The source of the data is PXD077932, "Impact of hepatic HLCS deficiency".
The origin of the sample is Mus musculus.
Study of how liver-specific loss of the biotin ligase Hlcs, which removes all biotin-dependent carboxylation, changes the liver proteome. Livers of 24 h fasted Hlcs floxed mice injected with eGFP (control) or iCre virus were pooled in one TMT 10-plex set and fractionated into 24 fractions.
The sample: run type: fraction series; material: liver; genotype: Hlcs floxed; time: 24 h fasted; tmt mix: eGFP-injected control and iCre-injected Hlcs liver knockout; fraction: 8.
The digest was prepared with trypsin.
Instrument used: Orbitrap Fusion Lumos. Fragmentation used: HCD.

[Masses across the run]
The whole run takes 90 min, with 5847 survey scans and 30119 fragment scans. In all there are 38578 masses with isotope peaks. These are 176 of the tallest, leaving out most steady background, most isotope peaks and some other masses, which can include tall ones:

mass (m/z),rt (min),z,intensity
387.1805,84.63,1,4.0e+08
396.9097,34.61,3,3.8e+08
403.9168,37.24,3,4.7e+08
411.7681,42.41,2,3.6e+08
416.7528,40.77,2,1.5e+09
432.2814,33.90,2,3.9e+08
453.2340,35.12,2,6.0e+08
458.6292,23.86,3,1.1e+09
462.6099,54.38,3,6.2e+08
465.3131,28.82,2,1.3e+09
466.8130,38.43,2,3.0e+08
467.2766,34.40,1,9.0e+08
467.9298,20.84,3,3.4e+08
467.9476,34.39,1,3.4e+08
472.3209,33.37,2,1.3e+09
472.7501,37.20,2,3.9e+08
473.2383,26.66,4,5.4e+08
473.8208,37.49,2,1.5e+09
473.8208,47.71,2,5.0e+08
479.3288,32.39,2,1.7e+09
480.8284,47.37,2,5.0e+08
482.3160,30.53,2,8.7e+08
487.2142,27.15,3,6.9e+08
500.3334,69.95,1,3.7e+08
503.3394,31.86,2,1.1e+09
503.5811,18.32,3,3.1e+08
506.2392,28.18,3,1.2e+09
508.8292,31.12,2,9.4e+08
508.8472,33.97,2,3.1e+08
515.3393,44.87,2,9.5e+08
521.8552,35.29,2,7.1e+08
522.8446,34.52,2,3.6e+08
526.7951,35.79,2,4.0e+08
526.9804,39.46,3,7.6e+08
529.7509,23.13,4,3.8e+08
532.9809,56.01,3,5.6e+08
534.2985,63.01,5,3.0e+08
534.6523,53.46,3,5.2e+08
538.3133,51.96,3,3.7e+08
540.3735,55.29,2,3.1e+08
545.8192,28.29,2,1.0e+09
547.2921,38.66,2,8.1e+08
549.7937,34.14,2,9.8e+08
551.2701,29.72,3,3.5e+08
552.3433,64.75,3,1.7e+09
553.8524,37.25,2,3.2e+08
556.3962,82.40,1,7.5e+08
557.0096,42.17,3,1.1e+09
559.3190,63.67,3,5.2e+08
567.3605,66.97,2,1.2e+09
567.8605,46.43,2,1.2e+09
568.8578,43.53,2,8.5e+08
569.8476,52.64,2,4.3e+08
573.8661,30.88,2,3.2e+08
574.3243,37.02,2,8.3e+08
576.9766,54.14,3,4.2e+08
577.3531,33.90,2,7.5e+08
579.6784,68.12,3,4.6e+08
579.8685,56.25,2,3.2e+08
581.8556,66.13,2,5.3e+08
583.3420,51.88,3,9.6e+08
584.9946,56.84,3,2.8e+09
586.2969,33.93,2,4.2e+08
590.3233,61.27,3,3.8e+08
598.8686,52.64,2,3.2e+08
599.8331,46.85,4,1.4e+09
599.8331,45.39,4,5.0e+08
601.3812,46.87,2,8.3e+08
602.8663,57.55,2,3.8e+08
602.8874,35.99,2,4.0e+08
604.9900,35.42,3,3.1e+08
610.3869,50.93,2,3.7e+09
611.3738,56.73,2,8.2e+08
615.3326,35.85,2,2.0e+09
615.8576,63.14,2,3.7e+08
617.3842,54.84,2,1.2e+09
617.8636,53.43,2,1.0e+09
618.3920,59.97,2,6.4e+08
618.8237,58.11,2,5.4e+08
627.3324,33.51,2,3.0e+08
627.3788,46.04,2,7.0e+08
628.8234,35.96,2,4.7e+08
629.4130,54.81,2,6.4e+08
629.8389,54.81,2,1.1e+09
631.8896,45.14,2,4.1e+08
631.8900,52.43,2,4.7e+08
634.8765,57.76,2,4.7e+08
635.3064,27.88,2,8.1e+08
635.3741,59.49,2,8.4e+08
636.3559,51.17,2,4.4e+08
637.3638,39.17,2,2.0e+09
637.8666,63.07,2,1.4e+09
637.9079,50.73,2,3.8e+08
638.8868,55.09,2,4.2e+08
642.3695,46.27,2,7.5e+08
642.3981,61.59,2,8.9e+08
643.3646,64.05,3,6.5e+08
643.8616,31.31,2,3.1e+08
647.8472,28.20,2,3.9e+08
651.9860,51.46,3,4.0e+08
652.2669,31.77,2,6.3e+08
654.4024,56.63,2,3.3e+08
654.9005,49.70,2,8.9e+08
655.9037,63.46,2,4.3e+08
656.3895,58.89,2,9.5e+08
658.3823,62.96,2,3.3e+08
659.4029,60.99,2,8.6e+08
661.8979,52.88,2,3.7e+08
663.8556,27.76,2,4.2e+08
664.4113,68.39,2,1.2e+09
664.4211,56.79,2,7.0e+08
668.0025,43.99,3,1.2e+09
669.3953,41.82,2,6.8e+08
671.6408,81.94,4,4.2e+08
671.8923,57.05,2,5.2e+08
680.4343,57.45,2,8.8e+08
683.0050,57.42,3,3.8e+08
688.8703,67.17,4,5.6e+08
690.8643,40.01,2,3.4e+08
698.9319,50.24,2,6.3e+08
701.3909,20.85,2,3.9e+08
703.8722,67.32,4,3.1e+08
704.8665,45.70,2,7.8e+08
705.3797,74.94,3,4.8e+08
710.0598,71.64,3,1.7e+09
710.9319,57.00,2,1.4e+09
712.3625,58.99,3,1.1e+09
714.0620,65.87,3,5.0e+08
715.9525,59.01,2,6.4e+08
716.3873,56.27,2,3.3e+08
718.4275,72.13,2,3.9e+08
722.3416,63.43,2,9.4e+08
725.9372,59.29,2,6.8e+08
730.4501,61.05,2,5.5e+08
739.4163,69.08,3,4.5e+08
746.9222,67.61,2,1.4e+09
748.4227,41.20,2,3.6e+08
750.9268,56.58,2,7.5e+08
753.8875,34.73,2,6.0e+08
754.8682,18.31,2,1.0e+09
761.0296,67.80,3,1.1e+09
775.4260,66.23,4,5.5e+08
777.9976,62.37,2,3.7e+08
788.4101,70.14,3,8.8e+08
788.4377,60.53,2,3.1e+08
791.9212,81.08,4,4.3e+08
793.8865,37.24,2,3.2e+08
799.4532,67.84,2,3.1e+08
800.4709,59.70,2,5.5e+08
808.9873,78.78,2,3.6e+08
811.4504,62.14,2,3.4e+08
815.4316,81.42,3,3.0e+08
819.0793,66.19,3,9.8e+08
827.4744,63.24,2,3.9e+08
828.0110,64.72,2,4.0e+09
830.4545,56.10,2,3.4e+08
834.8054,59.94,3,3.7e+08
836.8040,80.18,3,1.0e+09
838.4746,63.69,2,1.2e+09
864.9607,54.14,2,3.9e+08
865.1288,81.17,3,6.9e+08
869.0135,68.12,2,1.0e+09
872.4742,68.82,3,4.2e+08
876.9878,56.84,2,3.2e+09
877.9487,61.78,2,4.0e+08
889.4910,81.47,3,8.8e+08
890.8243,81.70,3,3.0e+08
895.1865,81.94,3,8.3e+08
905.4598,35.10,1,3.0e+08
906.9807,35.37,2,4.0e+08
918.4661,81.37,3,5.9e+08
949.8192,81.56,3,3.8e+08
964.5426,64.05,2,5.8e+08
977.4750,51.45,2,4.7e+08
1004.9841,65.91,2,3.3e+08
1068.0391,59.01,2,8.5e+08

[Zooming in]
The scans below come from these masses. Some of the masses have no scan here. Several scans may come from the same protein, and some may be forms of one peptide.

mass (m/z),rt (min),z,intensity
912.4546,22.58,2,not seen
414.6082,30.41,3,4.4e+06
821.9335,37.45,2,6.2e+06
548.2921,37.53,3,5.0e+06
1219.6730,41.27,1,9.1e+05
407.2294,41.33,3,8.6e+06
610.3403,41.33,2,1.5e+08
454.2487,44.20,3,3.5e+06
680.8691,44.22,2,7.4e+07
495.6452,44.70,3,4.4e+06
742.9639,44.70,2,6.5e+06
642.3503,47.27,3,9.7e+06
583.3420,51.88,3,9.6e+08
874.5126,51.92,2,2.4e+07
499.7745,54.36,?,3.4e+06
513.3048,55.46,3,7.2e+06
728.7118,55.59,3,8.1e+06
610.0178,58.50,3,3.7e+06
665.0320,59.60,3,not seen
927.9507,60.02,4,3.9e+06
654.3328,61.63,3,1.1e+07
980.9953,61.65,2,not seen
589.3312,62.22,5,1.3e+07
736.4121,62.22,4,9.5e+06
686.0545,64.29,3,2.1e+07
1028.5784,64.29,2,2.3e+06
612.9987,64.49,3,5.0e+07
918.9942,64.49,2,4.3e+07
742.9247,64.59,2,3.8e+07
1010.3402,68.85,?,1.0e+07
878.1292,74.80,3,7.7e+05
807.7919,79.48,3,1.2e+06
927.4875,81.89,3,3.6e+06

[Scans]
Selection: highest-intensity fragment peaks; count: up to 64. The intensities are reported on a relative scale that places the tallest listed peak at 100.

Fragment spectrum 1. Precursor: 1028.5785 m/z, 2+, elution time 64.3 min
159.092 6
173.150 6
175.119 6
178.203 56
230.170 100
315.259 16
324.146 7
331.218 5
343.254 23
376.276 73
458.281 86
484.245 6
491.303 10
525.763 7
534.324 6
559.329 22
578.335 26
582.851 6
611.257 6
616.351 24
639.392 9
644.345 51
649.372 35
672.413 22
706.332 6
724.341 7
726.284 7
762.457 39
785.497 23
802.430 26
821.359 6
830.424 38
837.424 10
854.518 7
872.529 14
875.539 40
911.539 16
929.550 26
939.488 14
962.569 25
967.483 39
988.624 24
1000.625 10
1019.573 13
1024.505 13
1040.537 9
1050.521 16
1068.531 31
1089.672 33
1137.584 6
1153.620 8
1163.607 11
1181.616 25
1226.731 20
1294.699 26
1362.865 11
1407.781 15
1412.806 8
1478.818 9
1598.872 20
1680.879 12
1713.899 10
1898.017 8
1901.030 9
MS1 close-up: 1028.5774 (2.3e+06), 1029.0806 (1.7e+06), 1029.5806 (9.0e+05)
Assigned peaks:
  376.276 y1 +K[TMT6plex]
  491.303 y2 +D
  578.335 y3 +S
  649.372 y4 +A
  762.457 y5 +L
  875.539 y6 +I
  988.624 y7 +I
  1089.672 y8 +T
  1226.731 y9 +H
  1412.806 y10 +W
  1598.872 y12 +GE
  1713.899 y13 +N[Deamidated]
  343.254 b1 +[TMT6plex]-I
  458.281 b2 +N[Deamidated]
  644.345 b4 +GE
  830.424 b5 +W
  967.483 b6 +H
  1068.531 b7 +T
  1181.616 b8 +I
  1294.699 b9 +I
  1407.781 b10 +L
  1478.818 b11 +A
  1680.879 b13 +SD
  1050.521 b7-H2O
  525.763 b7-H2O^2
  1163.607 b8-H2O
  315.259 a1
  616.351 a4
  802.430 a5
  939.488 a6
  1040.537 a7
  1153.620 a8
  1019.573 parent-H2O^2
  324.146 WH internal
  159.092 Imm-W
  230.170 tag ion
Sequence: [TMT6plex]-IN[Deamidated]GEWHTIILASDK[TMT6plex]
Match confidence: very high, 99%

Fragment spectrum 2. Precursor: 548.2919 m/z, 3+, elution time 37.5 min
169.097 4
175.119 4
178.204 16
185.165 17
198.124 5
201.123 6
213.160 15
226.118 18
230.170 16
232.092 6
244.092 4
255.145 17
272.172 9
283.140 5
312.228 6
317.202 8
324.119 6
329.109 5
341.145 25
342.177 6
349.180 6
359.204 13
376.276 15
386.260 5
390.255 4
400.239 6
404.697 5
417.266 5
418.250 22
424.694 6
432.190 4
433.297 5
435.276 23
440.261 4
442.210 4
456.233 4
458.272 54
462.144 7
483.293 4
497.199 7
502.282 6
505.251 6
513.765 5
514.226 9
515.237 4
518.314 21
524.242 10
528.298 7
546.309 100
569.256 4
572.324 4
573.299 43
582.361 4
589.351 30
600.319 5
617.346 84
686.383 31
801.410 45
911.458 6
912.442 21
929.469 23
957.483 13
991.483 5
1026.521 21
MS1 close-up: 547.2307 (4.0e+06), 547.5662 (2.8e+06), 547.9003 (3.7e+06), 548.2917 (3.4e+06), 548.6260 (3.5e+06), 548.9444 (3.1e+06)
Assigned peaks:
  175.119 y1 +R
  272.172 y2 +P
  359.204 y3 +S
  458.272 y4 +V
  573.299 y5 +D
  686.383 y6 +I
  801.410 y7 +D
  929.469 y8 +Q
  1026.521 y9 +P
  513.765 y9^2
  317.202 b1 +[TMT6plex]-S
  418.250 b2 +T
  546.309 b3 +Q
  617.346 b4 +A
  957.483 b7 +PQD
  255.145 y2-NH3
  342.177 y3-NH3
  440.261 y4-H2O
  911.458 y8-H2O
  912.442 y8-NH3
  456.233 y8-H2O^2
  505.251 y9-NH3^2
  400.239 b2-H2O
  528.298 b3-H2O
  600.319 b4-NH3
  390.255 a2
  518.314 a3
  589.351 a4
  169.097 AP internal
  198.124 PQ-CO internal
  226.118 PQ internal
  244.092 QD internal
  341.145 PQD internal
  569.256 PQDID internal
  230.170 tag ion
Sequence: [TMT6plex]-STQAPQDIDVSPR
Match confidence: very high, 99%

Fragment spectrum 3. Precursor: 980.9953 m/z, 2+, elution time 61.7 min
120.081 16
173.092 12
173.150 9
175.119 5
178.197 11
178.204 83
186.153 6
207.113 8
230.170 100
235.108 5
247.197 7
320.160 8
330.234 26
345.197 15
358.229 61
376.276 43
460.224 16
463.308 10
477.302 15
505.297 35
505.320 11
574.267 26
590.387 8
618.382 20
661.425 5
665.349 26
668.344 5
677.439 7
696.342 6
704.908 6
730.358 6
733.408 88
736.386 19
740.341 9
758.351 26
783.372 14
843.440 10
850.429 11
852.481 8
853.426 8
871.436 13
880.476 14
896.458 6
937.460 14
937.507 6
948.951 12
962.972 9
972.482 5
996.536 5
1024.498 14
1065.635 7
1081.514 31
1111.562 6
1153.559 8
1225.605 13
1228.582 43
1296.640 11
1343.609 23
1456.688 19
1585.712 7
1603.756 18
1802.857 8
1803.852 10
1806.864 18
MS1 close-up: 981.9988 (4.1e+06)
Assigned peaks:
  376.276 y1 +K[TMT6plex]
  505.320 y2 +E
  665.349 y3 +C[Carbamidomethyl]
  736.386 y4 +A
  850.429 y5 +N
  937.460 y6 +S
  1024.498 y7 +S
  1081.514 y8 +G
  1228.582 y9 +F
  1343.609 y10 +D
  1603.756 y12 +FL
  358.229 b1 +[TMT6plex]-Q
  505.297 b2 +F
  618.382 b3 +L
  733.408 b4 +D
  880.476 b5 +F
  937.507 b6 +G
  1111.562 b8 +SS
  1225.605 b9 +N
  1296.640 b10 +A
  1585.712 b12 +C[Carbamidomethyl]E
  460.224 y6-H2O^2
  330.234 a1
  477.302 a2
  590.387 a3
  852.481 a5
  972.482 parent-NH3^2
  120.081 Imm-F
  230.170 tag ion
Sequence: [TMT6plex]-QFLDFGSSNAC[Carbamidomethyl]EK[TMT6plex]
Match confidence: very high, 99%

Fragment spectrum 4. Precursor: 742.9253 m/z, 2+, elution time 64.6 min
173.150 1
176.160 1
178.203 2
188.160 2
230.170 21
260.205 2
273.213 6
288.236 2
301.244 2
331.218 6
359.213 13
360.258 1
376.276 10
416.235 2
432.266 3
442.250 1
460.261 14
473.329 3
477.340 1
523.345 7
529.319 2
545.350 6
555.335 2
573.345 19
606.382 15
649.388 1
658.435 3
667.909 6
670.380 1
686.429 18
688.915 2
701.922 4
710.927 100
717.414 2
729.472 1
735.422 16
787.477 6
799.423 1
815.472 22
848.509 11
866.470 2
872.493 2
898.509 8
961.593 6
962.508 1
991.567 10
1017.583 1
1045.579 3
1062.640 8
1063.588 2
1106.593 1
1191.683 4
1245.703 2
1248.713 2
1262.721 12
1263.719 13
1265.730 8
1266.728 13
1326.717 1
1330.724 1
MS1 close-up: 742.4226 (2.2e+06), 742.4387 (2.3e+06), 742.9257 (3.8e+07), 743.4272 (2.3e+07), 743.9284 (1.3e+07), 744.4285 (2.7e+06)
Assigned peaks:
  376.276 y1 +K[TMT6plex]
  523.345 y2 +F
  670.380 y3 +M[Oxidation]
  799.423 y4 +E
  359.213 b1 +[TMT6plex]-E
  460.261 b2 +T
  573.345 b3 +L
  686.429 b4 +L
  815.472 b5 +E
  962.508 b6 +M[Oxidation]
  606.382 y3-CH4SO
  735.422 y4-CH4SO
  848.509 y5-CH4SO
  961.593 y6-CH4SO
  1062.640 y7-CH4SO
  442.250 b2-H2O
  555.335 b3-H2O
  898.509 b6-CH4SO
  1045.579 b7-CH4SO
  331.218 a1
  432.266 a2
  545.350 a3
  658.435 a4
  787.477 a5
  710.927 parent-CH4SO^2
  230.170 tag ion
Sequence: [TMT6plex]-ETLLEM[Oxidation]FK[TMT6plex]
Match confidence: very high, 99%

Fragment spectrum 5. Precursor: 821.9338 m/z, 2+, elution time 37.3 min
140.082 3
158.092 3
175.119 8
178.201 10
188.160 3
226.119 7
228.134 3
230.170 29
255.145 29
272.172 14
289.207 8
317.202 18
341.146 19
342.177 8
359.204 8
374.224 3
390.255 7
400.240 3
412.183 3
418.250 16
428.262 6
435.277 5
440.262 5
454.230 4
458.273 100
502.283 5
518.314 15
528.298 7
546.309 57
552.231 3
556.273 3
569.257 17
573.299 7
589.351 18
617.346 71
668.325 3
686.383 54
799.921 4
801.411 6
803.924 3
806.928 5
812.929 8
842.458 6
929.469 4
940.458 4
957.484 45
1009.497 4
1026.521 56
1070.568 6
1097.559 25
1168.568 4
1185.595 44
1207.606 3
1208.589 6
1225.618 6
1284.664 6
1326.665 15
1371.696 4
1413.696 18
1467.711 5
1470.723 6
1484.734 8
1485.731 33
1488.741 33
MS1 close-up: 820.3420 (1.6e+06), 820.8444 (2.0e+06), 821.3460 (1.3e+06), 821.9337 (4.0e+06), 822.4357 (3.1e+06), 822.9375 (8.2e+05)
The same neutral mass as scan 2, at another charge and at about the same time. The peaks in common include that scan's y2, y3, y4, y5, y6, y7, y8 and y9.
Assigned peaks:
  175.119 y1 +R
  272.172 y2 +P
  359.204 y3 +S
  458.273 y4 +V
  573.299 y5 +D
  686.383 y6 +I
  801.411 y7 +D
  929.469 y8 +Q
  1026.521 y9 +P
  1097.559 y10 +A
  1225.618 y11 +Q
  1326.665 y12 +T
  317.202 b1 +[TMT6plex]-S
  418.250 b2 +T
  546.309 b3 +Q
  617.346 b4 +A
  842.458 b6 +PQ
  957.484 b7 +D
  1070.568 b8 +I
  1185.595 b9 +D
  1284.664 b10 +V
  1371.696 b11 +S
  158.092 y1-NH3
  255.145 y2-NH3
  342.177 y3-NH3
  440.262 y4-H2O
  556.273 y5-NH3
  1009.497 y9-NH3
  1207.606 y11-H2O
  1208.589 y11-NH3
  400.240 b2-H2O
  528.298 b3-H2O
  940.458 b7-NH3
  1168.568 b9-NH3
  289.207 a1
  390.255 a2
  518.314 a3
  589.351 a4
  812.929 parent-H2O^2
  226.119 PQ internal
  341.146 PQD internal
  412.183 APQD internal
  454.230 PQDI internal
  569.257 PQDID internal
  668.325 PQDIDV internal
  230.170 tag ion
Sequence: [TMT6plex]-STQAPQDIDVSPR
Match confidence: very high, 99%

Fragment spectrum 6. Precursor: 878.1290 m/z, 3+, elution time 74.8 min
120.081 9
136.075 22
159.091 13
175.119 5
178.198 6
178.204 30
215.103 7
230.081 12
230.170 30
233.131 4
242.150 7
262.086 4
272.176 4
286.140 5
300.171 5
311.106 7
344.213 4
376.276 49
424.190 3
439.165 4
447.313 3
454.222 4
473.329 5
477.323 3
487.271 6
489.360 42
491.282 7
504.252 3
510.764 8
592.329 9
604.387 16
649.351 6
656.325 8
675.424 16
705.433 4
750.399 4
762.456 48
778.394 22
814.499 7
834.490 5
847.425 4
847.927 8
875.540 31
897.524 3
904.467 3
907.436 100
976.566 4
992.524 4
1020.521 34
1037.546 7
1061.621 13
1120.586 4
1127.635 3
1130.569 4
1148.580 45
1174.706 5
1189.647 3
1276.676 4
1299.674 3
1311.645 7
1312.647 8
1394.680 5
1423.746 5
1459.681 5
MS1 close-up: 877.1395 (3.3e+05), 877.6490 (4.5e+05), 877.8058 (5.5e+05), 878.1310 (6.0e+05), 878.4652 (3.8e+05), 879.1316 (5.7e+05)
Assigned peaks:
  376.276 y1 +K[TMT6plex]
  489.360 y2 +L
  604.387 y3 +D
  675.424 y4 +A
  762.456 y5 +S
  875.540 y6 +L
  1061.621 y7 +W
  1174.706 y8 +L
  992.524 y14^2
  344.213 b1 +[TMT6plex]-N
  491.282 b2 +F
  592.329 b3 +T
  649.351 b4 +G
  778.394 b5 +E
  907.436 b6 +E
  1020.521 b7 +I
  1148.580 b8 +Q
  1311.645 b9 +Y
  1130.569 b8-H2O
  1394.680 b10-CH4SO
  750.399 a5
  1120.586 a8
  242.150 IQ internal
  272.176 LW-CO internal
  300.171 LW internal
  311.106 YM[Oxidation] internal
  424.190 YM[Oxidation]L internal
  439.165 QYM[Oxidation] internal
  120.081 Imm-F
  136.075 Imm-Y
  159.091 Imm-W
  230.170 tag ion
  1312.647 b9+i
Sequence: [TMT6plex]-NFTGEEIQYM[Oxidation]LWLSADLK[TMT6plex]
Match confidence: very high, 99%

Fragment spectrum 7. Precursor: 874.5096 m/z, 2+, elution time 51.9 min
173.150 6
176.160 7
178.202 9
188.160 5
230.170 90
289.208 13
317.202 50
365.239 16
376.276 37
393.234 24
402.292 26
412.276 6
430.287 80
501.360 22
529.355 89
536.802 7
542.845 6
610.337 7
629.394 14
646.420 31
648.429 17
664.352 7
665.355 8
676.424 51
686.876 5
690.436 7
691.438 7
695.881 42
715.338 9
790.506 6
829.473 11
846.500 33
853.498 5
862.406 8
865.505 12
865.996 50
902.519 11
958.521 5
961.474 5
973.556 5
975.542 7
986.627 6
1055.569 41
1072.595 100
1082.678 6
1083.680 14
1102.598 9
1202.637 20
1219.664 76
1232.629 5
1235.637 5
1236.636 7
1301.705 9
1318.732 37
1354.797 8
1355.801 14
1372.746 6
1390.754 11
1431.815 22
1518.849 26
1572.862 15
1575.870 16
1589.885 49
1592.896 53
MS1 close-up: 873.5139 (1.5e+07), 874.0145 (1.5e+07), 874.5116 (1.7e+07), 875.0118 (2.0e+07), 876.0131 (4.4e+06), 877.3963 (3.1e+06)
Assigned peaks:
  376.276 y1 +K[TMT6plex]
  646.420 y3 +NR
  846.500 y5 +AE
  975.542 y6 +E
  1072.595 y7 +P
  536.802 y7^2
  1219.664 y8 +F
  610.337 y8^2
  1318.732 y9 +V
  1431.815 y10 +L
  317.202 b1 +[TMT6plex]-S
  430.287 b2 +L
  529.355 b3 +V
  676.424 b4 +F
  902.519 b6 +PE
  973.556 b7 +A
  1102.598 b8 +E
  1372.746 b10 +NR
  686.876 b10^2
  629.394 y3-NH3
  829.473 y5-NH3
  958.521 y6-NH3
  1055.569 y7-NH3
  1202.637 y8-NH3
  1301.705 y9-NH3
  412.276 b2-H2O
  289.208 a1
  402.292 a2
  501.360 a3
  648.429 a4
  865.505 parent-H2O^2
  865.996 parent-NH3^2
  230.170 tag ion
Sequence: [TMT6plex]-SLVFPEAENRK[TMT6plex]
Match confidence: very high, 99%

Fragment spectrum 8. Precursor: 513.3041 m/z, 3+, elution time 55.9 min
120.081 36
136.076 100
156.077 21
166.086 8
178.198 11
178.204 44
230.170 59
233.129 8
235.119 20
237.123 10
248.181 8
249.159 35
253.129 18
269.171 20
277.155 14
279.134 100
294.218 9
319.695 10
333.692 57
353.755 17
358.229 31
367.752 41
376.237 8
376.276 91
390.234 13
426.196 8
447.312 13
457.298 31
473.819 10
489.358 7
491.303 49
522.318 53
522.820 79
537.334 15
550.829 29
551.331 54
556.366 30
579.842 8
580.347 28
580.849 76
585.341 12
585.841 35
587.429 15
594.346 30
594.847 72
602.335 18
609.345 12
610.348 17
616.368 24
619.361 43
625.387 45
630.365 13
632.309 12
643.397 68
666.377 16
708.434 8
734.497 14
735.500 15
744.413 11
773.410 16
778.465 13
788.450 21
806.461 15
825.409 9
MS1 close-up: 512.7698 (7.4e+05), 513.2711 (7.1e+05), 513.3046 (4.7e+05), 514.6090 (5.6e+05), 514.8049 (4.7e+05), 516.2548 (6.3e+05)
Assigned peaks:
  376.276 y1 +K[TMT6plex]
  491.303 y2 +D
  619.361 y3 +Q
  358.229 b1 +[TMT6plex]-Q
  457.298 b2 +V
  556.366 b3 +V
  643.397 b4 +S
  806.461 b5 +Y
  602.335 y3-NH3
  625.387 b4-H2O
  788.450 b5-H2O
  778.465 a5
  136.076 Imm-Y
  230.170 tag ion
Sequence: [TMT6plex]-QVVSYLQDK[TMT6plex]
Match confidence: very high, 99%

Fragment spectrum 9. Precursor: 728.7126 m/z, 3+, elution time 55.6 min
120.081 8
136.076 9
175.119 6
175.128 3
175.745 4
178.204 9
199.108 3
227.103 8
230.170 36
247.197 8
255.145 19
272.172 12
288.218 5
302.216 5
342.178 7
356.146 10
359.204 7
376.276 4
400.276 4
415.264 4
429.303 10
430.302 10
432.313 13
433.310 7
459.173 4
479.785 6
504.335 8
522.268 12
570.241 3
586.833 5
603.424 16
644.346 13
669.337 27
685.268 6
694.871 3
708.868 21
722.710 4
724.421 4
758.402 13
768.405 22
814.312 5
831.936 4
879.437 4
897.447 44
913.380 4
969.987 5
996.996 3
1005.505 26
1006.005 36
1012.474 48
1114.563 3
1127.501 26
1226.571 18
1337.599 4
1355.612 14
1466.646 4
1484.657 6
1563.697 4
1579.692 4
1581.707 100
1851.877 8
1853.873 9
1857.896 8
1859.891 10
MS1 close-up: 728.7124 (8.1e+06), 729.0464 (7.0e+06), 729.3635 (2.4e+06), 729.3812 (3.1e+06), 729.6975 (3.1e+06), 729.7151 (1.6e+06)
Assigned peaks:
  175.119 y1 +R
  272.172 y2 +P
  359.204 y3 +S
  522.268 y4 +Y
  669.337 y5 +F
  768.405 y6 +V
  897.447 y7 +E
  1012.474 y8 +D
  1127.501 y9 +D
  1226.571 y10 +V
  1355.612 y11 +E
  1484.657 y12 +E
  415.264 b3^2 +[TMT6plex]-K[TMT6plex]P[Oxidation]E
  479.785 b4^2 +E
  586.833 b6^2 +VD
  644.346 b7^2 +D
  708.868 b8^2 +E
  758.402 b9^2 +V
  831.936 b10^2 +F
  1005.505 b13^2 +YSP
  255.145 y2-NH3
  342.178 y3-NH3
  879.437 y7-H2O
  1337.599 y11-H2O
  1466.646 y12-H2O
  1579.692 y13-H2O
  996.996 b13-NH3^2
  722.710 parent-H2O^3
  459.173 EVDD internal
  120.081 Imm-F
  136.076 Imm-Y
  230.170 tag ion
  1006.005 b13^2+i
Sequence: [TMT6plex]-K[TMT6plex]P[Oxidation]EEVDDEVFYSPR
Match confidence: high, 90%

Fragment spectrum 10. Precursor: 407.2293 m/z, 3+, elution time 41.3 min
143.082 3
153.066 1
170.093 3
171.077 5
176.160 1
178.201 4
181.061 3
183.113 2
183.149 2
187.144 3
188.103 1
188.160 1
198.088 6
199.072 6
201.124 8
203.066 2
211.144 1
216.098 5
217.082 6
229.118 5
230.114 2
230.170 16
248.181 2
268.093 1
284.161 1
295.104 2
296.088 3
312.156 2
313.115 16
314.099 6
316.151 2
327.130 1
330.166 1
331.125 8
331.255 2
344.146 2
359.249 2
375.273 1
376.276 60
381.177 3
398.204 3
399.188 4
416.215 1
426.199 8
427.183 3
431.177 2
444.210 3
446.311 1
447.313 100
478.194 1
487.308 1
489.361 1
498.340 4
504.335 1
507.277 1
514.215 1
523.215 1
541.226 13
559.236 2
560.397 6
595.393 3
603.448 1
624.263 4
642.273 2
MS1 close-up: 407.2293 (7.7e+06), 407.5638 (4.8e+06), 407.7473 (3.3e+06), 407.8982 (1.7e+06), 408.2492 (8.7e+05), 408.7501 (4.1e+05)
Assigned peaks:
  376.276 y1 +K[TMT6plex]
  447.313 y2 +A
  560.397 y3 +L
  216.098 b2 +QS
  331.125 b3 +D
  444.210 b4 +L
  559.236 b5 +D
  359.249 y1-NH3
  198.088 b2-H2O
  199.072 b2-NH3
  313.115 b3-H2O
  314.099 b3-NH3
  426.199 b4-H2O
  427.183 b4-NH3
  541.226 b5-H2O
  642.273 b6-H2O
  188.103 a2
  416.215 a4
  201.124 DL-CO internal
  203.066 SD internal
  217.082 DT internal
  229.118 DL internal
  312.156 LDT-H2O internal
  316.151 SDL internal
  330.166 LDT internal
  344.146 DLD internal
  431.177 SDLD internal
  230.170 tag ion
Sequence: QSDLDTLAK[TMT6plex]
Match confidence: very high, 99%

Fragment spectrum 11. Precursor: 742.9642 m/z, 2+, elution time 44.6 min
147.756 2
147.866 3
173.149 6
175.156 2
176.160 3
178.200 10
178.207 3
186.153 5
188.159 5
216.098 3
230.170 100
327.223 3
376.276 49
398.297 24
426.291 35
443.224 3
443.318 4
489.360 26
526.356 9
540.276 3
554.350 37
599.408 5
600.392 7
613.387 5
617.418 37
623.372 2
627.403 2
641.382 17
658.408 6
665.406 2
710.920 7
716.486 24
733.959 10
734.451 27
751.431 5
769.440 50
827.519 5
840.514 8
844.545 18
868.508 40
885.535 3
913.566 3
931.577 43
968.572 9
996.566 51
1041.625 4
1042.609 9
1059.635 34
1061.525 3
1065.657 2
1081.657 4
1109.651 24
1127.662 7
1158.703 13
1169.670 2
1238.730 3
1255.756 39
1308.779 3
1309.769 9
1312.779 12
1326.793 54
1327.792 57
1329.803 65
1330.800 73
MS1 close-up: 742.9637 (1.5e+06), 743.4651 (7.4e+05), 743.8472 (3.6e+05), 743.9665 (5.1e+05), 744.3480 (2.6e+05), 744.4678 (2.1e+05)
Assigned peaks:
  376.276 y1 +K[TMT6plex]
  489.360 y2 +L
  617.418 y3 +Q
  716.486 y4 +V
  844.545 y5 +Q
  931.577 y6 +S
  1059.635 y7 +Q
  1158.703 y8 +V
  327.223 b1 +[TMT6plex]-P
  426.291 b2 +V
  554.350 b3 +Q
  641.382 b4 +S
  769.440 b5 +Q
  868.508 b6 +V
  996.566 b7 +Q
  1109.651 b8 +L
  599.408 y3-H2O
  600.392 y3-NH3
  827.519 y5-NH3
  913.566 y6-H2O
  1041.625 y7-H2O
  1042.609 y7-NH3
  623.372 b4-H2O
  751.431 b5-H2O
  398.297 a2
  526.356 a3
  613.387 a4
  840.514 a6
  968.572 a7
  1081.657 a8
  733.959 parent-H2O^2
  734.451 parent-NH3^2
  216.098 QS internal
  443.224 VQSQ internal
  230.170 tag ion
Sequence: [TMT6plex]-PVQSQVQLK[TMT6plex]
Match confidence: very high, 99%

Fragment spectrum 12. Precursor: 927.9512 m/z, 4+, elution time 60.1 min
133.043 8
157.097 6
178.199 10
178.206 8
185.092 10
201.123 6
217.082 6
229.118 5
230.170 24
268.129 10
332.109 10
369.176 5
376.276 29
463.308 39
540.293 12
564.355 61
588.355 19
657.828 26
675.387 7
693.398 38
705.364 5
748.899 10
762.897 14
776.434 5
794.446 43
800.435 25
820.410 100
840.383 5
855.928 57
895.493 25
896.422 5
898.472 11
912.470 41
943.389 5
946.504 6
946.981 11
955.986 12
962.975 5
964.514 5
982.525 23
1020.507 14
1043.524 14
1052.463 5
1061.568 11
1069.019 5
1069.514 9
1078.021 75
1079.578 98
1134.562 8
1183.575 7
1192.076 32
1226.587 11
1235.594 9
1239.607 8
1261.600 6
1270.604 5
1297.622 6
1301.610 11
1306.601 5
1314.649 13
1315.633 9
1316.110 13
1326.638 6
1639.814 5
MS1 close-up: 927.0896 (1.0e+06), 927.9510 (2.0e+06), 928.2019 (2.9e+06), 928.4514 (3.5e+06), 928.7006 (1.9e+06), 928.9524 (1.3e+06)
Assigned peaks:
  376.276 y1 +K[TMT6plex]
  463.308 y2 +S
  564.355 y3 +T
  693.398 y4 +E
  794.446 y5 +T
  895.493 y6 +T
  982.525 y7 +S
  1079.578 y8 +P
  540.293 y8^2
  1239.607 y9 +C[Carbamidomethyl]
  1326.638 y10 +S
  588.355 b3 +TEK[TMT6plex]
  800.435 b5 +PD
  1043.524 b7 +QD
  1314.649 b9 +RD
  657.828 b9^2
  762.897 b11^2 +PI
  1639.814 b12 +D
  820.410 b12^2
  855.928 b13^2 +A
  912.470 b14^2 +L
  955.986 b15^2 +S
  1020.507 b16^2 +E
  1078.021 b17^2 +D
  1134.562 b18^2 +L
  1192.076 b19^2 +D
  1235.594 b20^2 +S
  675.387 y4-H2O
  776.434 y5-H2O
  964.514 y7-H2O
  1061.568 y8-H2O
  1297.622 b9-NH3
  946.981 b15-H2O^2
  1069.019 b17-H2O^2
  1069.514 b17-NH3^2
  1226.587 b20-H2O^2
  1306.601 b21-H2O^2
  157.097 PS-CO internal
  185.092 PS internal
  201.123 LS internal
  217.082 SE internal
  229.118 ID internal
  332.109 SED internal
  133.043 Imm-C(cam)
  230.170 tag ion
Sequence: TEK[TMT6plex]PDQDRDPIDALSEDLDSC[Carbamidomethyl]PSTTETSK[TMT6plex]
Match confidence: very high, 99%

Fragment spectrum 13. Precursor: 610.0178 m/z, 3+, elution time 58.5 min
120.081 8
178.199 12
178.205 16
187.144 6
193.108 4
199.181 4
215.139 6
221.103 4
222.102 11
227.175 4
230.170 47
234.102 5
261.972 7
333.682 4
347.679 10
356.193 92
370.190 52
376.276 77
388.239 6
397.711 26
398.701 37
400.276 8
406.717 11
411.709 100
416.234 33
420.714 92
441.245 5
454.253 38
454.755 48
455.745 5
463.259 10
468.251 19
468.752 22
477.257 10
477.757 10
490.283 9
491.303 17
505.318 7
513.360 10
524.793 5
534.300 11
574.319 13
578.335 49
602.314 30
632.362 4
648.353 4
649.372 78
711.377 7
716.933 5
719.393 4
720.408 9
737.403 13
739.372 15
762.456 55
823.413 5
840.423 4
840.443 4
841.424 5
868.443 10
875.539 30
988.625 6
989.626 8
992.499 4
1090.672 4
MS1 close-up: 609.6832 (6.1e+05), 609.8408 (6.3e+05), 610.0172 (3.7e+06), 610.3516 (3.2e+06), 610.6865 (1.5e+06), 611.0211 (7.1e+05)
Relative to scan 1, this peptide measures about 228.11 Da lighter. Shared peaks include scan 1's y1, y2, y3, y4, y5, y6 and y7. Moved by the same mass: scan 1's b4 to 416.234 (b2 here), b5 to 602.314 (b3 here), b6 to 739.372 (b4 here), b7 to 840.423 (b5 here).
Assigned peaks:
  376.276 y1 +K[TMT6plex]
  491.303 y2 +D
  578.335 y3 +S
  649.372 y4 +A
  762.456 y5 +L
  875.539 y6 +I
  988.625 y7 +I
  416.234 b2 +[TMT6plex]-GE
  602.314 b3 +W
  739.372 b4 +H
  370.190 b4^2
  840.423 b5 +T
  420.714 b5^2
  477.257 b6^2 +I
  411.709 b5-H2O^2
  468.251 b6-H2O^2
  524.793 b7-H2O^2
  388.239 a2
  574.319 a3
  711.377 a4
  187.144 TI-CO internal
  199.181 II-CO internal
  215.139 TI internal
  227.175 II internal
  230.170 tag ion
  468.752 b6-H2O^2+i
  477.757 b6^2+i
  989.626 y7+i
Sequence: [TMT6plex]-GEWHTIILASDK[TMT6plex]
Match confidence: very high, 99%

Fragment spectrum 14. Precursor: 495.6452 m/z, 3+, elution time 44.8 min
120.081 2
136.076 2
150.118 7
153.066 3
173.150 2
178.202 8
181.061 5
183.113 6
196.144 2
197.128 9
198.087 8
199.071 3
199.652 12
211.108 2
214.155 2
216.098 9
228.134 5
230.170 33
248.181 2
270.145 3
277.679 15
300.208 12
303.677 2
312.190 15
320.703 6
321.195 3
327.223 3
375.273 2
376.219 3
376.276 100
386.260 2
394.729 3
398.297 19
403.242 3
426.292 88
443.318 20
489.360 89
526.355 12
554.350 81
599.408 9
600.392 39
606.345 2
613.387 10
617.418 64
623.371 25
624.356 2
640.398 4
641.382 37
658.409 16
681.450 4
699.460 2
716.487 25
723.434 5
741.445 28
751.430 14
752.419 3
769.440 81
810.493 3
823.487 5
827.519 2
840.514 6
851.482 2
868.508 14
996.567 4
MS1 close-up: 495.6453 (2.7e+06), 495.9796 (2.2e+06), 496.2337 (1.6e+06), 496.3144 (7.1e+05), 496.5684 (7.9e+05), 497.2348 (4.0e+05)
The same neutral mass as scan 11, in a different charge state and at about the same time. Recurring here: scan 11's b4, b5, b6, b7, y1, y2, y3 and y4.
Assigned peaks:
  376.276 y1 +K[TMT6plex]
  489.360 y2 +L
  617.418 y3 +Q
  716.487 y4 +V
  327.223 b1 +[TMT6plex]-P
  426.292 b2 +V
  554.350 b3 +Q
  641.382 b4 +S
  769.440 b5 +Q
  868.508 b6 +V
  996.567 b7 +Q
  599.408 y3-H2O
  600.392 y3-NH3
  699.460 y4-NH3
  827.519 y5-NH3
  623.371 b4-H2O
  624.356 b4-NH3
  751.430 b5-H2O
  752.419 b5-NH3
  851.482 b6-NH3
  398.297 a2
  526.355 a3
  613.387 a4
  741.445 a5
  840.514 a6
  198.087 QS-H2O internal
  216.098 QS internal
  228.134 VQ internal
  230.170 tag ion
Sequence: [TMT6plex]-PVQSQVQLK[TMT6plex]
Match confidence: very high, 99%

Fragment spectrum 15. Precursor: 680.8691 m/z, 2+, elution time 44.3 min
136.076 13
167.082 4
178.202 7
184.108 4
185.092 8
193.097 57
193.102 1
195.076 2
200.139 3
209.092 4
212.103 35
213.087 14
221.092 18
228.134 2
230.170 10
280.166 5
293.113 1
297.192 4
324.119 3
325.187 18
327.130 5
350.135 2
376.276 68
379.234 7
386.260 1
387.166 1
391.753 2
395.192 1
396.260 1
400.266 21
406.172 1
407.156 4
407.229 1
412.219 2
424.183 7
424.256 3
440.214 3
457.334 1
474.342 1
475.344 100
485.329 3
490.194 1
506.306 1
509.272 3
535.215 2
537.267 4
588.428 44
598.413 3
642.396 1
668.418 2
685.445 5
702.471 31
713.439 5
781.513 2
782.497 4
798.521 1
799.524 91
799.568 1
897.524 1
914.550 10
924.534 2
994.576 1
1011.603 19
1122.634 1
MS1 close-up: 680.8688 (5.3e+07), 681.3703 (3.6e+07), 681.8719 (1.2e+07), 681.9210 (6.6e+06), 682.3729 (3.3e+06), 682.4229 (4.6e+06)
Assigned peaks:
  376.276 y1 +K[TMT6plex]
  475.344 y2 +V
  588.428 y3 +I
  702.471 y4 +N
  799.524 y5 +P
  400.266 y5^2
  914.550 y6 +D
  1011.603 y7 +P
  506.306 y7^2
  221.092 b2 +GY
  350.135 b3 +E
  457.334 y2-H2O
  685.445 y4-NH3
  782.497 y5-NH3
  391.753 y5-NH3^2
  897.524 y6-NH3
  994.576 y7-NH3
  1122.634 y8-H2O
  193.097 a2
  184.108 PN-CO internal
  185.092 PD-CO internal
  200.139 NI-CO internal
  212.103 PN internal
  213.087 PD internal
  228.134 NI internal
  293.113 YE internal
  325.187 PNI internal
  327.130 DPN internal
  424.183 PDPN internal
  424.256 PNIV internal
  440.214 DPNI internal
  537.267 PDPNI internal
  136.076 Imm-Y
  230.170 tag ion
Sequence: GYEPDPNIVK[TMT6plex]
Match confidence: very high, 99%

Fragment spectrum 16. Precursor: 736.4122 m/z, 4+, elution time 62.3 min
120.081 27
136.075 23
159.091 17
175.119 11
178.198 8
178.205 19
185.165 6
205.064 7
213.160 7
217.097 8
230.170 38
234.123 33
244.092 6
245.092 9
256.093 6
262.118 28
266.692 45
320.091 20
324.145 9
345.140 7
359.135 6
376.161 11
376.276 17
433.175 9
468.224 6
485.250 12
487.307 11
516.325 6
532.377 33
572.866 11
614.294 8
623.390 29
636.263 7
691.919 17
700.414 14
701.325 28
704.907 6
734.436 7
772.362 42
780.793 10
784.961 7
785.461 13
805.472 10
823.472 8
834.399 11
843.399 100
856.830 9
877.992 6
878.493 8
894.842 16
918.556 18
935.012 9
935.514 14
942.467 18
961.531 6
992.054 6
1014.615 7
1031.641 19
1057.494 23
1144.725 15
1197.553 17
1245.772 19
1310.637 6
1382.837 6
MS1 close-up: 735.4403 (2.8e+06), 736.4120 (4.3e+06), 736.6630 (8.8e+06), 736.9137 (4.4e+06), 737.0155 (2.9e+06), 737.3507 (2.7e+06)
Assigned peaks:
  175.119 y1 +R
  532.377 y2 +K[TMT6plex]
  266.692 y2^2
  734.436 y4 +SD
  805.472 y5 +A
  918.556 y6 +L
  1031.641 y7 +I
  516.325 y7^2
  1144.725 y8 +I
  572.866 y8^2
  1245.772 y9 +T
  623.390 y9^2
  1382.837 y10 +H
  691.919 y10^2
  784.961 y11^2 +W
  877.992 y13^2 +GE
  935.012 y14^2 +N
  823.472 y17^3 +EK[TMT6plex]I
  262.118 b2 +NF
  376.161 b3 +N
  961.531 b6 +VEK[TMT6plex]
  1014.615 y7-NH3
  245.092 b2-NH3
  359.135 b3-NH3
  234.123 a2
  324.145 WH internal
  487.307 EK[TMT6plex] internal
  700.414 NVEK[TMT6plex] internal
  120.081 Imm-F
  159.091 Imm-W
  230.170 tag ion
  878.493 y13^2+i
  935.514 y14^2+i
Sequence: NFNVEK[TMT6plex]INGEWHTIILASDK[TMT6plex]R
Match confidence: very high, 99%

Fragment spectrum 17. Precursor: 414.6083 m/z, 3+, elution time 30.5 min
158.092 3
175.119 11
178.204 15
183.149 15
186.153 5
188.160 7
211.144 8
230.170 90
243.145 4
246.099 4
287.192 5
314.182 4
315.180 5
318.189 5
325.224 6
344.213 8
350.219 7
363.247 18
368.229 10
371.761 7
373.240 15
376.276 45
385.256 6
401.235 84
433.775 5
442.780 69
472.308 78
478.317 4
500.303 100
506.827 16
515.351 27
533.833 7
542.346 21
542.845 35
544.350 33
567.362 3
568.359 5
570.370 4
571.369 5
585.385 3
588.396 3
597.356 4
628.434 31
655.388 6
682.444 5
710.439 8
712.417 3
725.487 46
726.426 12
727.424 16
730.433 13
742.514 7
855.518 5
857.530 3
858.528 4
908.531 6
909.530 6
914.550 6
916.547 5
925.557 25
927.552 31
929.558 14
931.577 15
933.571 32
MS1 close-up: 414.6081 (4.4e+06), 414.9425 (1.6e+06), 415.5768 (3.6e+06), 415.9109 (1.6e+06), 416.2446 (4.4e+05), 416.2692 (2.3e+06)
Assigned peaks:
  376.276 y1 +K[TMT6plex]
  742.514 y4 +PLR
  371.761 y4^2
  478.317 y7^2 +GGV
  287.192 b1 +[TMT6plex]-G
  344.213 b2 +G
  401.235 b3 +G
  500.303 b4 +V
  597.356 b5 +P
  710.439 b6 +L
  433.775 b7^2 +R
  515.351 y2-NH3
  628.434 y3-NH3
  725.487 y4-NH3
  363.247 y4-NH3^2
  373.240 a3
  472.308 a4
  682.444 a6
  230.170 tag ion
Sequence: [TMT6plex]-GGGVPLRK[TMT6plex]
Match confidence: very high, 99%

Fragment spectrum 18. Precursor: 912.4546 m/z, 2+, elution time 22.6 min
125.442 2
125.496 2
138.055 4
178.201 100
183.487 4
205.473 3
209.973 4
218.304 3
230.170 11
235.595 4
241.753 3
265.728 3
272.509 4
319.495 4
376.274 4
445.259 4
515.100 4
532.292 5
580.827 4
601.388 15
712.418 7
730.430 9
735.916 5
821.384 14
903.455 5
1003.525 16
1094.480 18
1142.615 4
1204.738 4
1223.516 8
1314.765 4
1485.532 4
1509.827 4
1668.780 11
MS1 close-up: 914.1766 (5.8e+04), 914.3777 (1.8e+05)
Assigned peaks:
  376.274 y1 +K[TMT6plex]
  601.388 y4 +PAG
  730.430 y5 +E
  1003.525 y8 +GTD
  445.259 b2 +[TMT6plex]-QS
  532.292 b3 +S
  821.384 b6 +SSD
  1094.480 b9 +GTD
  1223.516 b10 +E
  712.418 y5-H2O
  903.455 parent-H2O^2
  230.170 tag ion
Sequence: [TMT6plex]-QSSSSDGTDEPAGK[TMT6plex]
Match confidence: high, 90%

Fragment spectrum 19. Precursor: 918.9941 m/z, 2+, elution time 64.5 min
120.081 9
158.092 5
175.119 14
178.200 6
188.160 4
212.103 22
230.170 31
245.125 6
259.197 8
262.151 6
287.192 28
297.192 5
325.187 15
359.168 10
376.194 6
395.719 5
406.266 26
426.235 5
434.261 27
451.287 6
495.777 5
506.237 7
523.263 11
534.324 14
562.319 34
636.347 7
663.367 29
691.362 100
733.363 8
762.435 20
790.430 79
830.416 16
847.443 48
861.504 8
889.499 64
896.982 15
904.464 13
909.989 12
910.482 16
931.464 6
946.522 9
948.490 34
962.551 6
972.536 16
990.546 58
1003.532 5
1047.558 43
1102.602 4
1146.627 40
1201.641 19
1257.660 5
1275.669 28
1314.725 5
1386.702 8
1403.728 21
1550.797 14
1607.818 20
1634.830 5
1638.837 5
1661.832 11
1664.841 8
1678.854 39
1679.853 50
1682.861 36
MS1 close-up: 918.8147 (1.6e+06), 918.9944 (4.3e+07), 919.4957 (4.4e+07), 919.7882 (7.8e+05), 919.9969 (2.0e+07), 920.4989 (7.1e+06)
Assigned peaks:
  175.119 y1 +R
  262.151 y2 +S
  376.194 y3 +N
  523.263 y4 +F
  636.347 y5 +I
  847.443 y7 +PN
  948.490 y8 +T
  1047.558 y9 +V
  1146.627 y10 +V
  1275.669 y11 +E
  1403.728 y12 +Q
  1550.797 y13 +F
  287.192 b1 +[TMT6plex]-G
  434.261 b2 +F
  562.319 b3 +Q
  691.362 b4 +E
  790.430 b5 +V
  889.499 b6 +V
  990.546 b7 +T
  1201.641 b9 +PN
  1314.725 b10 +I
  158.092 y1-NH3
  245.125 y2-NH3
  359.168 y3-NH3
  506.237 y4-NH3
  733.363 y6-NH3
  830.416 y7-NH3
  931.464 y8-NH3
  1257.660 y11-H2O
  1386.702 y12-NH3
  972.536 b7-H2O
  259.197 a1
  406.266 a2
  534.324 a3
  663.367 a4
  762.435 a5
  861.504 a6
  962.551 a7
  909.989 parent-H2O^2
  910.482 parent-NH3^2
  212.103 PN internal
  325.187 PNI internal
  426.235 TPNI internal
  120.081 Imm-F
  230.170 tag ion
Sequence: [TMT6plex]-GFQEVVTPNIFNSR
Match confidence: very high, 99%

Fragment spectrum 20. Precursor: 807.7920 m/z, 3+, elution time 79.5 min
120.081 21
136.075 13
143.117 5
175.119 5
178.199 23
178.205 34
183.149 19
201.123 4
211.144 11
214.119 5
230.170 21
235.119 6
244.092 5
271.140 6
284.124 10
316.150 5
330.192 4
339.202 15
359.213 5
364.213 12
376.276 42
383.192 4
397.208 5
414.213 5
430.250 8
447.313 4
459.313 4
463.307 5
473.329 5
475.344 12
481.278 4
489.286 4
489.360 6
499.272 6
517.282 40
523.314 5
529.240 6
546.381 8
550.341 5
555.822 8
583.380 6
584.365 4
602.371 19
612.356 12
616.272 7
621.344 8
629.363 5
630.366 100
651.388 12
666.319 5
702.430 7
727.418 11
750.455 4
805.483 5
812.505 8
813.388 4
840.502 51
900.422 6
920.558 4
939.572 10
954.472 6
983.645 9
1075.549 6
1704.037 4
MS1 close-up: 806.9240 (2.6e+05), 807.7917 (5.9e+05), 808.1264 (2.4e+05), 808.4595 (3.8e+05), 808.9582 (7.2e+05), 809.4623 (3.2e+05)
Assigned peaks:
  583.380 y5
  359.213 b1 +[TMT6plex]-E
  430.250 b2 +A
  517.282 b3 +S
  630.366 b4 +I
  727.418 b5 +P
  840.502 b6 +I
  939.572 b7 +V
  499.272 b3-H2O
  612.356 b4-H2O
  489.286 a3
  602.371 a4
  812.505 a6
  271.140 VNG internal
  316.150 LSD internal
  339.202 PIQ internal
  414.213 LYH internal
  481.278 PIVNG internal
  529.240 DLYH internal
  136.075 Imm-Y
  230.170 tag ion
Sequence: [TMT6plex]-EASIPIVNGLSDLYHPIQIL
Match confidence: high, 90%

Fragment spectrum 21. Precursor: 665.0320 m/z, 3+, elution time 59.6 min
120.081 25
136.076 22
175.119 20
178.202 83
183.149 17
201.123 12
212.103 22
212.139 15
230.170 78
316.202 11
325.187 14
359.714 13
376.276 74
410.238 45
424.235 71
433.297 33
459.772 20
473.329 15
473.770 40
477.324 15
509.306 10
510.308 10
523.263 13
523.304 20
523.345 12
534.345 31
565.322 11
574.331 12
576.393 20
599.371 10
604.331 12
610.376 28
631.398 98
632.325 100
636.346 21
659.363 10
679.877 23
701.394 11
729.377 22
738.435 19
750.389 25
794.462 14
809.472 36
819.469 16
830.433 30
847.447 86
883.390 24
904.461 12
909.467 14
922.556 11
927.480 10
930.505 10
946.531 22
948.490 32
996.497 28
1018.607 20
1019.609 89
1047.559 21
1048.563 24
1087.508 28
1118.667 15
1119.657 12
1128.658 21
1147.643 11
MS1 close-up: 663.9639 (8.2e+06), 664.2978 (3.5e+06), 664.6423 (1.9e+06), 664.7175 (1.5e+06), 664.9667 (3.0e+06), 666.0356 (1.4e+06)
Relative to scan 19, this peptide measures about 156.10 Da heavier. The peaks in common include that scan's y1, y4, y5, y8 and y9. Shifted by that mass: that scan's b5 to 946.531 (b6 here).
Assigned peaks:
  175.119 y1 +R
  523.263 y4 +FNS
  636.346 y5 +I
  750.389 y6 +N
  948.490 y8 +TP
  1047.559 y9 +V
  359.714 b4^2
  424.235 b5^2 +E
  946.531 b6 +V
  473.770 b6^2
  523.304 b7^2 +V
  701.394 b4-NH3
  830.433 b5-NH3
  659.363 parent-NH3^3
  325.187 PNI internal
  120.081 Imm-F
  230.170 tag ion
  1048.563 y9+i
Sequence: [TMT6plex]-RGFQEVVTPNIFNSR
Match confidence: very high, 99%

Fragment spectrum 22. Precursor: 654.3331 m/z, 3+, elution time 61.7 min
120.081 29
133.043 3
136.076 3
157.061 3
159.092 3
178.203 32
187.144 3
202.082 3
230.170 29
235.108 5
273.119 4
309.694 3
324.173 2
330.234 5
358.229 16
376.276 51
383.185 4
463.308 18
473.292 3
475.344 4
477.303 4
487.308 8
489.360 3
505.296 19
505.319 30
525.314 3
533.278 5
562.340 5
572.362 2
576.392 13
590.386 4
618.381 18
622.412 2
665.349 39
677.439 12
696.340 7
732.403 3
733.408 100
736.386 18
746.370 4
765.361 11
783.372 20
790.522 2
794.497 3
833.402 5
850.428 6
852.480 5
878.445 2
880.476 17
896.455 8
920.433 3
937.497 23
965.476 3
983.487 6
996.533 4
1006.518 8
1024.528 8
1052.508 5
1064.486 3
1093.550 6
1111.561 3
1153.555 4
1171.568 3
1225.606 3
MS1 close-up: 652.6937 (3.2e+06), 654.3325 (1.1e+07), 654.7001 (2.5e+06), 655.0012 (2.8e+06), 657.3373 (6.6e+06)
The same neutral mass as scan 3, at another charge and at about the same time. The peaks in common include that scan's b6, b8, b9, y1, y2, y3, y4 and y5.
Assigned peaks:
  376.276 y1 +K[TMT6plex]
  505.319 y2 +E
  665.349 y3 +C[Carbamidomethyl]
  736.386 y4 +A
  850.428 y5 +N
  358.229 b1 +[TMT6plex]-Q
  505.296 b2 +F
  618.381 b3 +L
  733.408 b4 +D
  880.476 b5 +F
  937.497 b6 +G
  1024.528 b7 +S
  1111.561 b8 +S
  1225.606 b9 +N
  487.308 y2-H2O
  324.173 y3-H2O^2
  833.402 y5-NH3
  920.433 y6-NH3
  1064.486 y8-NH3
  1006.518 b7-H2O
  1093.550 b8-H2O
  330.234 a1
  477.303 a2
  590.386 a3
  852.480 a5
  996.533 a7
  202.082 SN internal
  273.119 SNA internal
  120.081 Imm-F
  133.043 Imm-C(cam)
  230.170 tag ion
Sequence: [TMT6plex]-QFLDFGSSNAC[Carbamidomethyl]EK[TMT6plex]
Match confidence: very high, 99%

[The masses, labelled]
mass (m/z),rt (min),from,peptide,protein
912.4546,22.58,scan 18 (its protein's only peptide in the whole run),[TMT6plex]-QSSSSDGTDEPAGK[TMT6plex],Arb2a (rests on one peptide)
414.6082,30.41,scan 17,[TMT6plex]-GGGVPLRK[TMT6plex],Pdk2 (or a close relative)
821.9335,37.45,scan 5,[TMT6plex]-STQAPQDIDVSPR,Cyp2a5
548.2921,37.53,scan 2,[TMT6plex]-STQAPQDIDVSPR,Cyp2a5
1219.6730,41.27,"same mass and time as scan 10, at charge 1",QSDLDTLAK[TMT6plex],Otc
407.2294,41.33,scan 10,QSDLDTLAK[TMT6plex],Otc
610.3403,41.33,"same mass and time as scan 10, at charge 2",QSDLDTLAK[TMT6plex],Otc
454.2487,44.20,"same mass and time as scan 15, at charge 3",GYEPDPNIVK[TMT6plex],Otc
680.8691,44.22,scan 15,GYEPDPNIVK[TMT6plex],Otc
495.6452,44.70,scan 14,[TMT6plex]-PVQSQVQLK[TMT6plex],Otc
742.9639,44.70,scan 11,[TMT6plex]-PVQSQVQLK[TMT6plex],Otc
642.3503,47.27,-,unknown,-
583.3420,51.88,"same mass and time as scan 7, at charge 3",[TMT6plex]-SLVFPEAENRK[TMT6plex],Otc
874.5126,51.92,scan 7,[TMT6plex]-SLVFPEAENRK[TMT6plex],Otc
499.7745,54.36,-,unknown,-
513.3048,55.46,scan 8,[TMT6plex]-QVVSYLQDK[TMT6plex],Rdh9
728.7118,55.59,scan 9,[TMT6plex]-K[TMT6plex]P[Oxidation]EEVDDEVFYSPR,Otc
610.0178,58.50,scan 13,[TMT6plex]-GEWHTIILASDK[TMT6plex],Mup1 (or a close relative)
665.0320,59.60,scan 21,[TMT6plex]-RGFQEVVTPNIFNSR,Tars1
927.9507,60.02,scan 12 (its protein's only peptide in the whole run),TEK[TMT6plex]PDQDRDPIDALSEDLDSC[Carbamidomethyl]PSTTETSK[TMT6plex],Cast (rests on one peptide)
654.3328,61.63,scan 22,[TMT6plex]-QFLDFGSSNAC[Carbamidomethyl]EK[TMT6plex],Pdk2
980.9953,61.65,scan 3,[TMT6plex]-QFLDFGSSNAC[Carbamidomethyl]EK[TMT6plex],Pdk2
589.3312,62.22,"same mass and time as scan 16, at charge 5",NFNVEK[TMT6plex]INGEWHTIILASDK[TMT6plex]R,Mup1 (or a close relative)
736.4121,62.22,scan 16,NFNVEK[TMT6plex]INGEWHTIILASDK[TMT6plex]R,Mup1 (or a close relative)
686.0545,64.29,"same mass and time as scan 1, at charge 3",[TMT6plex]-IN[Deamidated]GEWHTIILASDK[TMT6plex],Mup1 (or a close relative)
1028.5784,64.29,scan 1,[TMT6plex]-IN[Deamidated]GEWHTIILASDK[TMT6plex],Mup1 (or a close relative)
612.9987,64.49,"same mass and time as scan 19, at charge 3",[TMT6plex]-GFQEVVTPNIFNSR,Tars1
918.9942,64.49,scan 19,[TMT6plex]-GFQEVVTPNIFNSR,Tars1
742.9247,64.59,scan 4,[TMT6plex]-ETLLEM[Oxidation]FK[TMT6plex],Tars1
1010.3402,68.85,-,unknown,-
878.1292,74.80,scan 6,[TMT6plex]-NFTGEEIQYM[Oxidation]LWLSADLK[TMT6plex],Otc
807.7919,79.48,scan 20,[TMT6plex]-EASIPIVNGLSDLYHPIQIL,Otc
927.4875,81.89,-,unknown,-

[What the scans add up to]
- Scans 1, 13 and 16: 3 peptides of Major urinary protein 1 (Mup1, P11588). These scans cover residues 27-47 of its 180 residues. Each could also come from a close relative.
- Scans 3, 17 and 22: 2 peptides of [Pyruvate dehydrogenase (acetyl-transferring)] kinase isozyme 2, mitochondrial (Pdk2, Q9JK42). These scans cover residues 35-47 and 292-299 of its 407 residues. 1 of the peptides could also come from a close relative.
- Scans 4, 19 and 21: 3 peptides of Threonine--tRNA ligase 1, cytoplasmic (Tars1, Q9D0R2). These scans cover residues 223-230 and 366-380 of its 722 residues.
- Scans 6, 7, 9, 10, 11, 14, 15 and 20: 7 peptides of Ornithine transcarbamylase, mitochondrial (Otc, P11725). These scans cover residues 30-38, 47-64, 145-173, 222-231 and 307-331 of its 354 residues.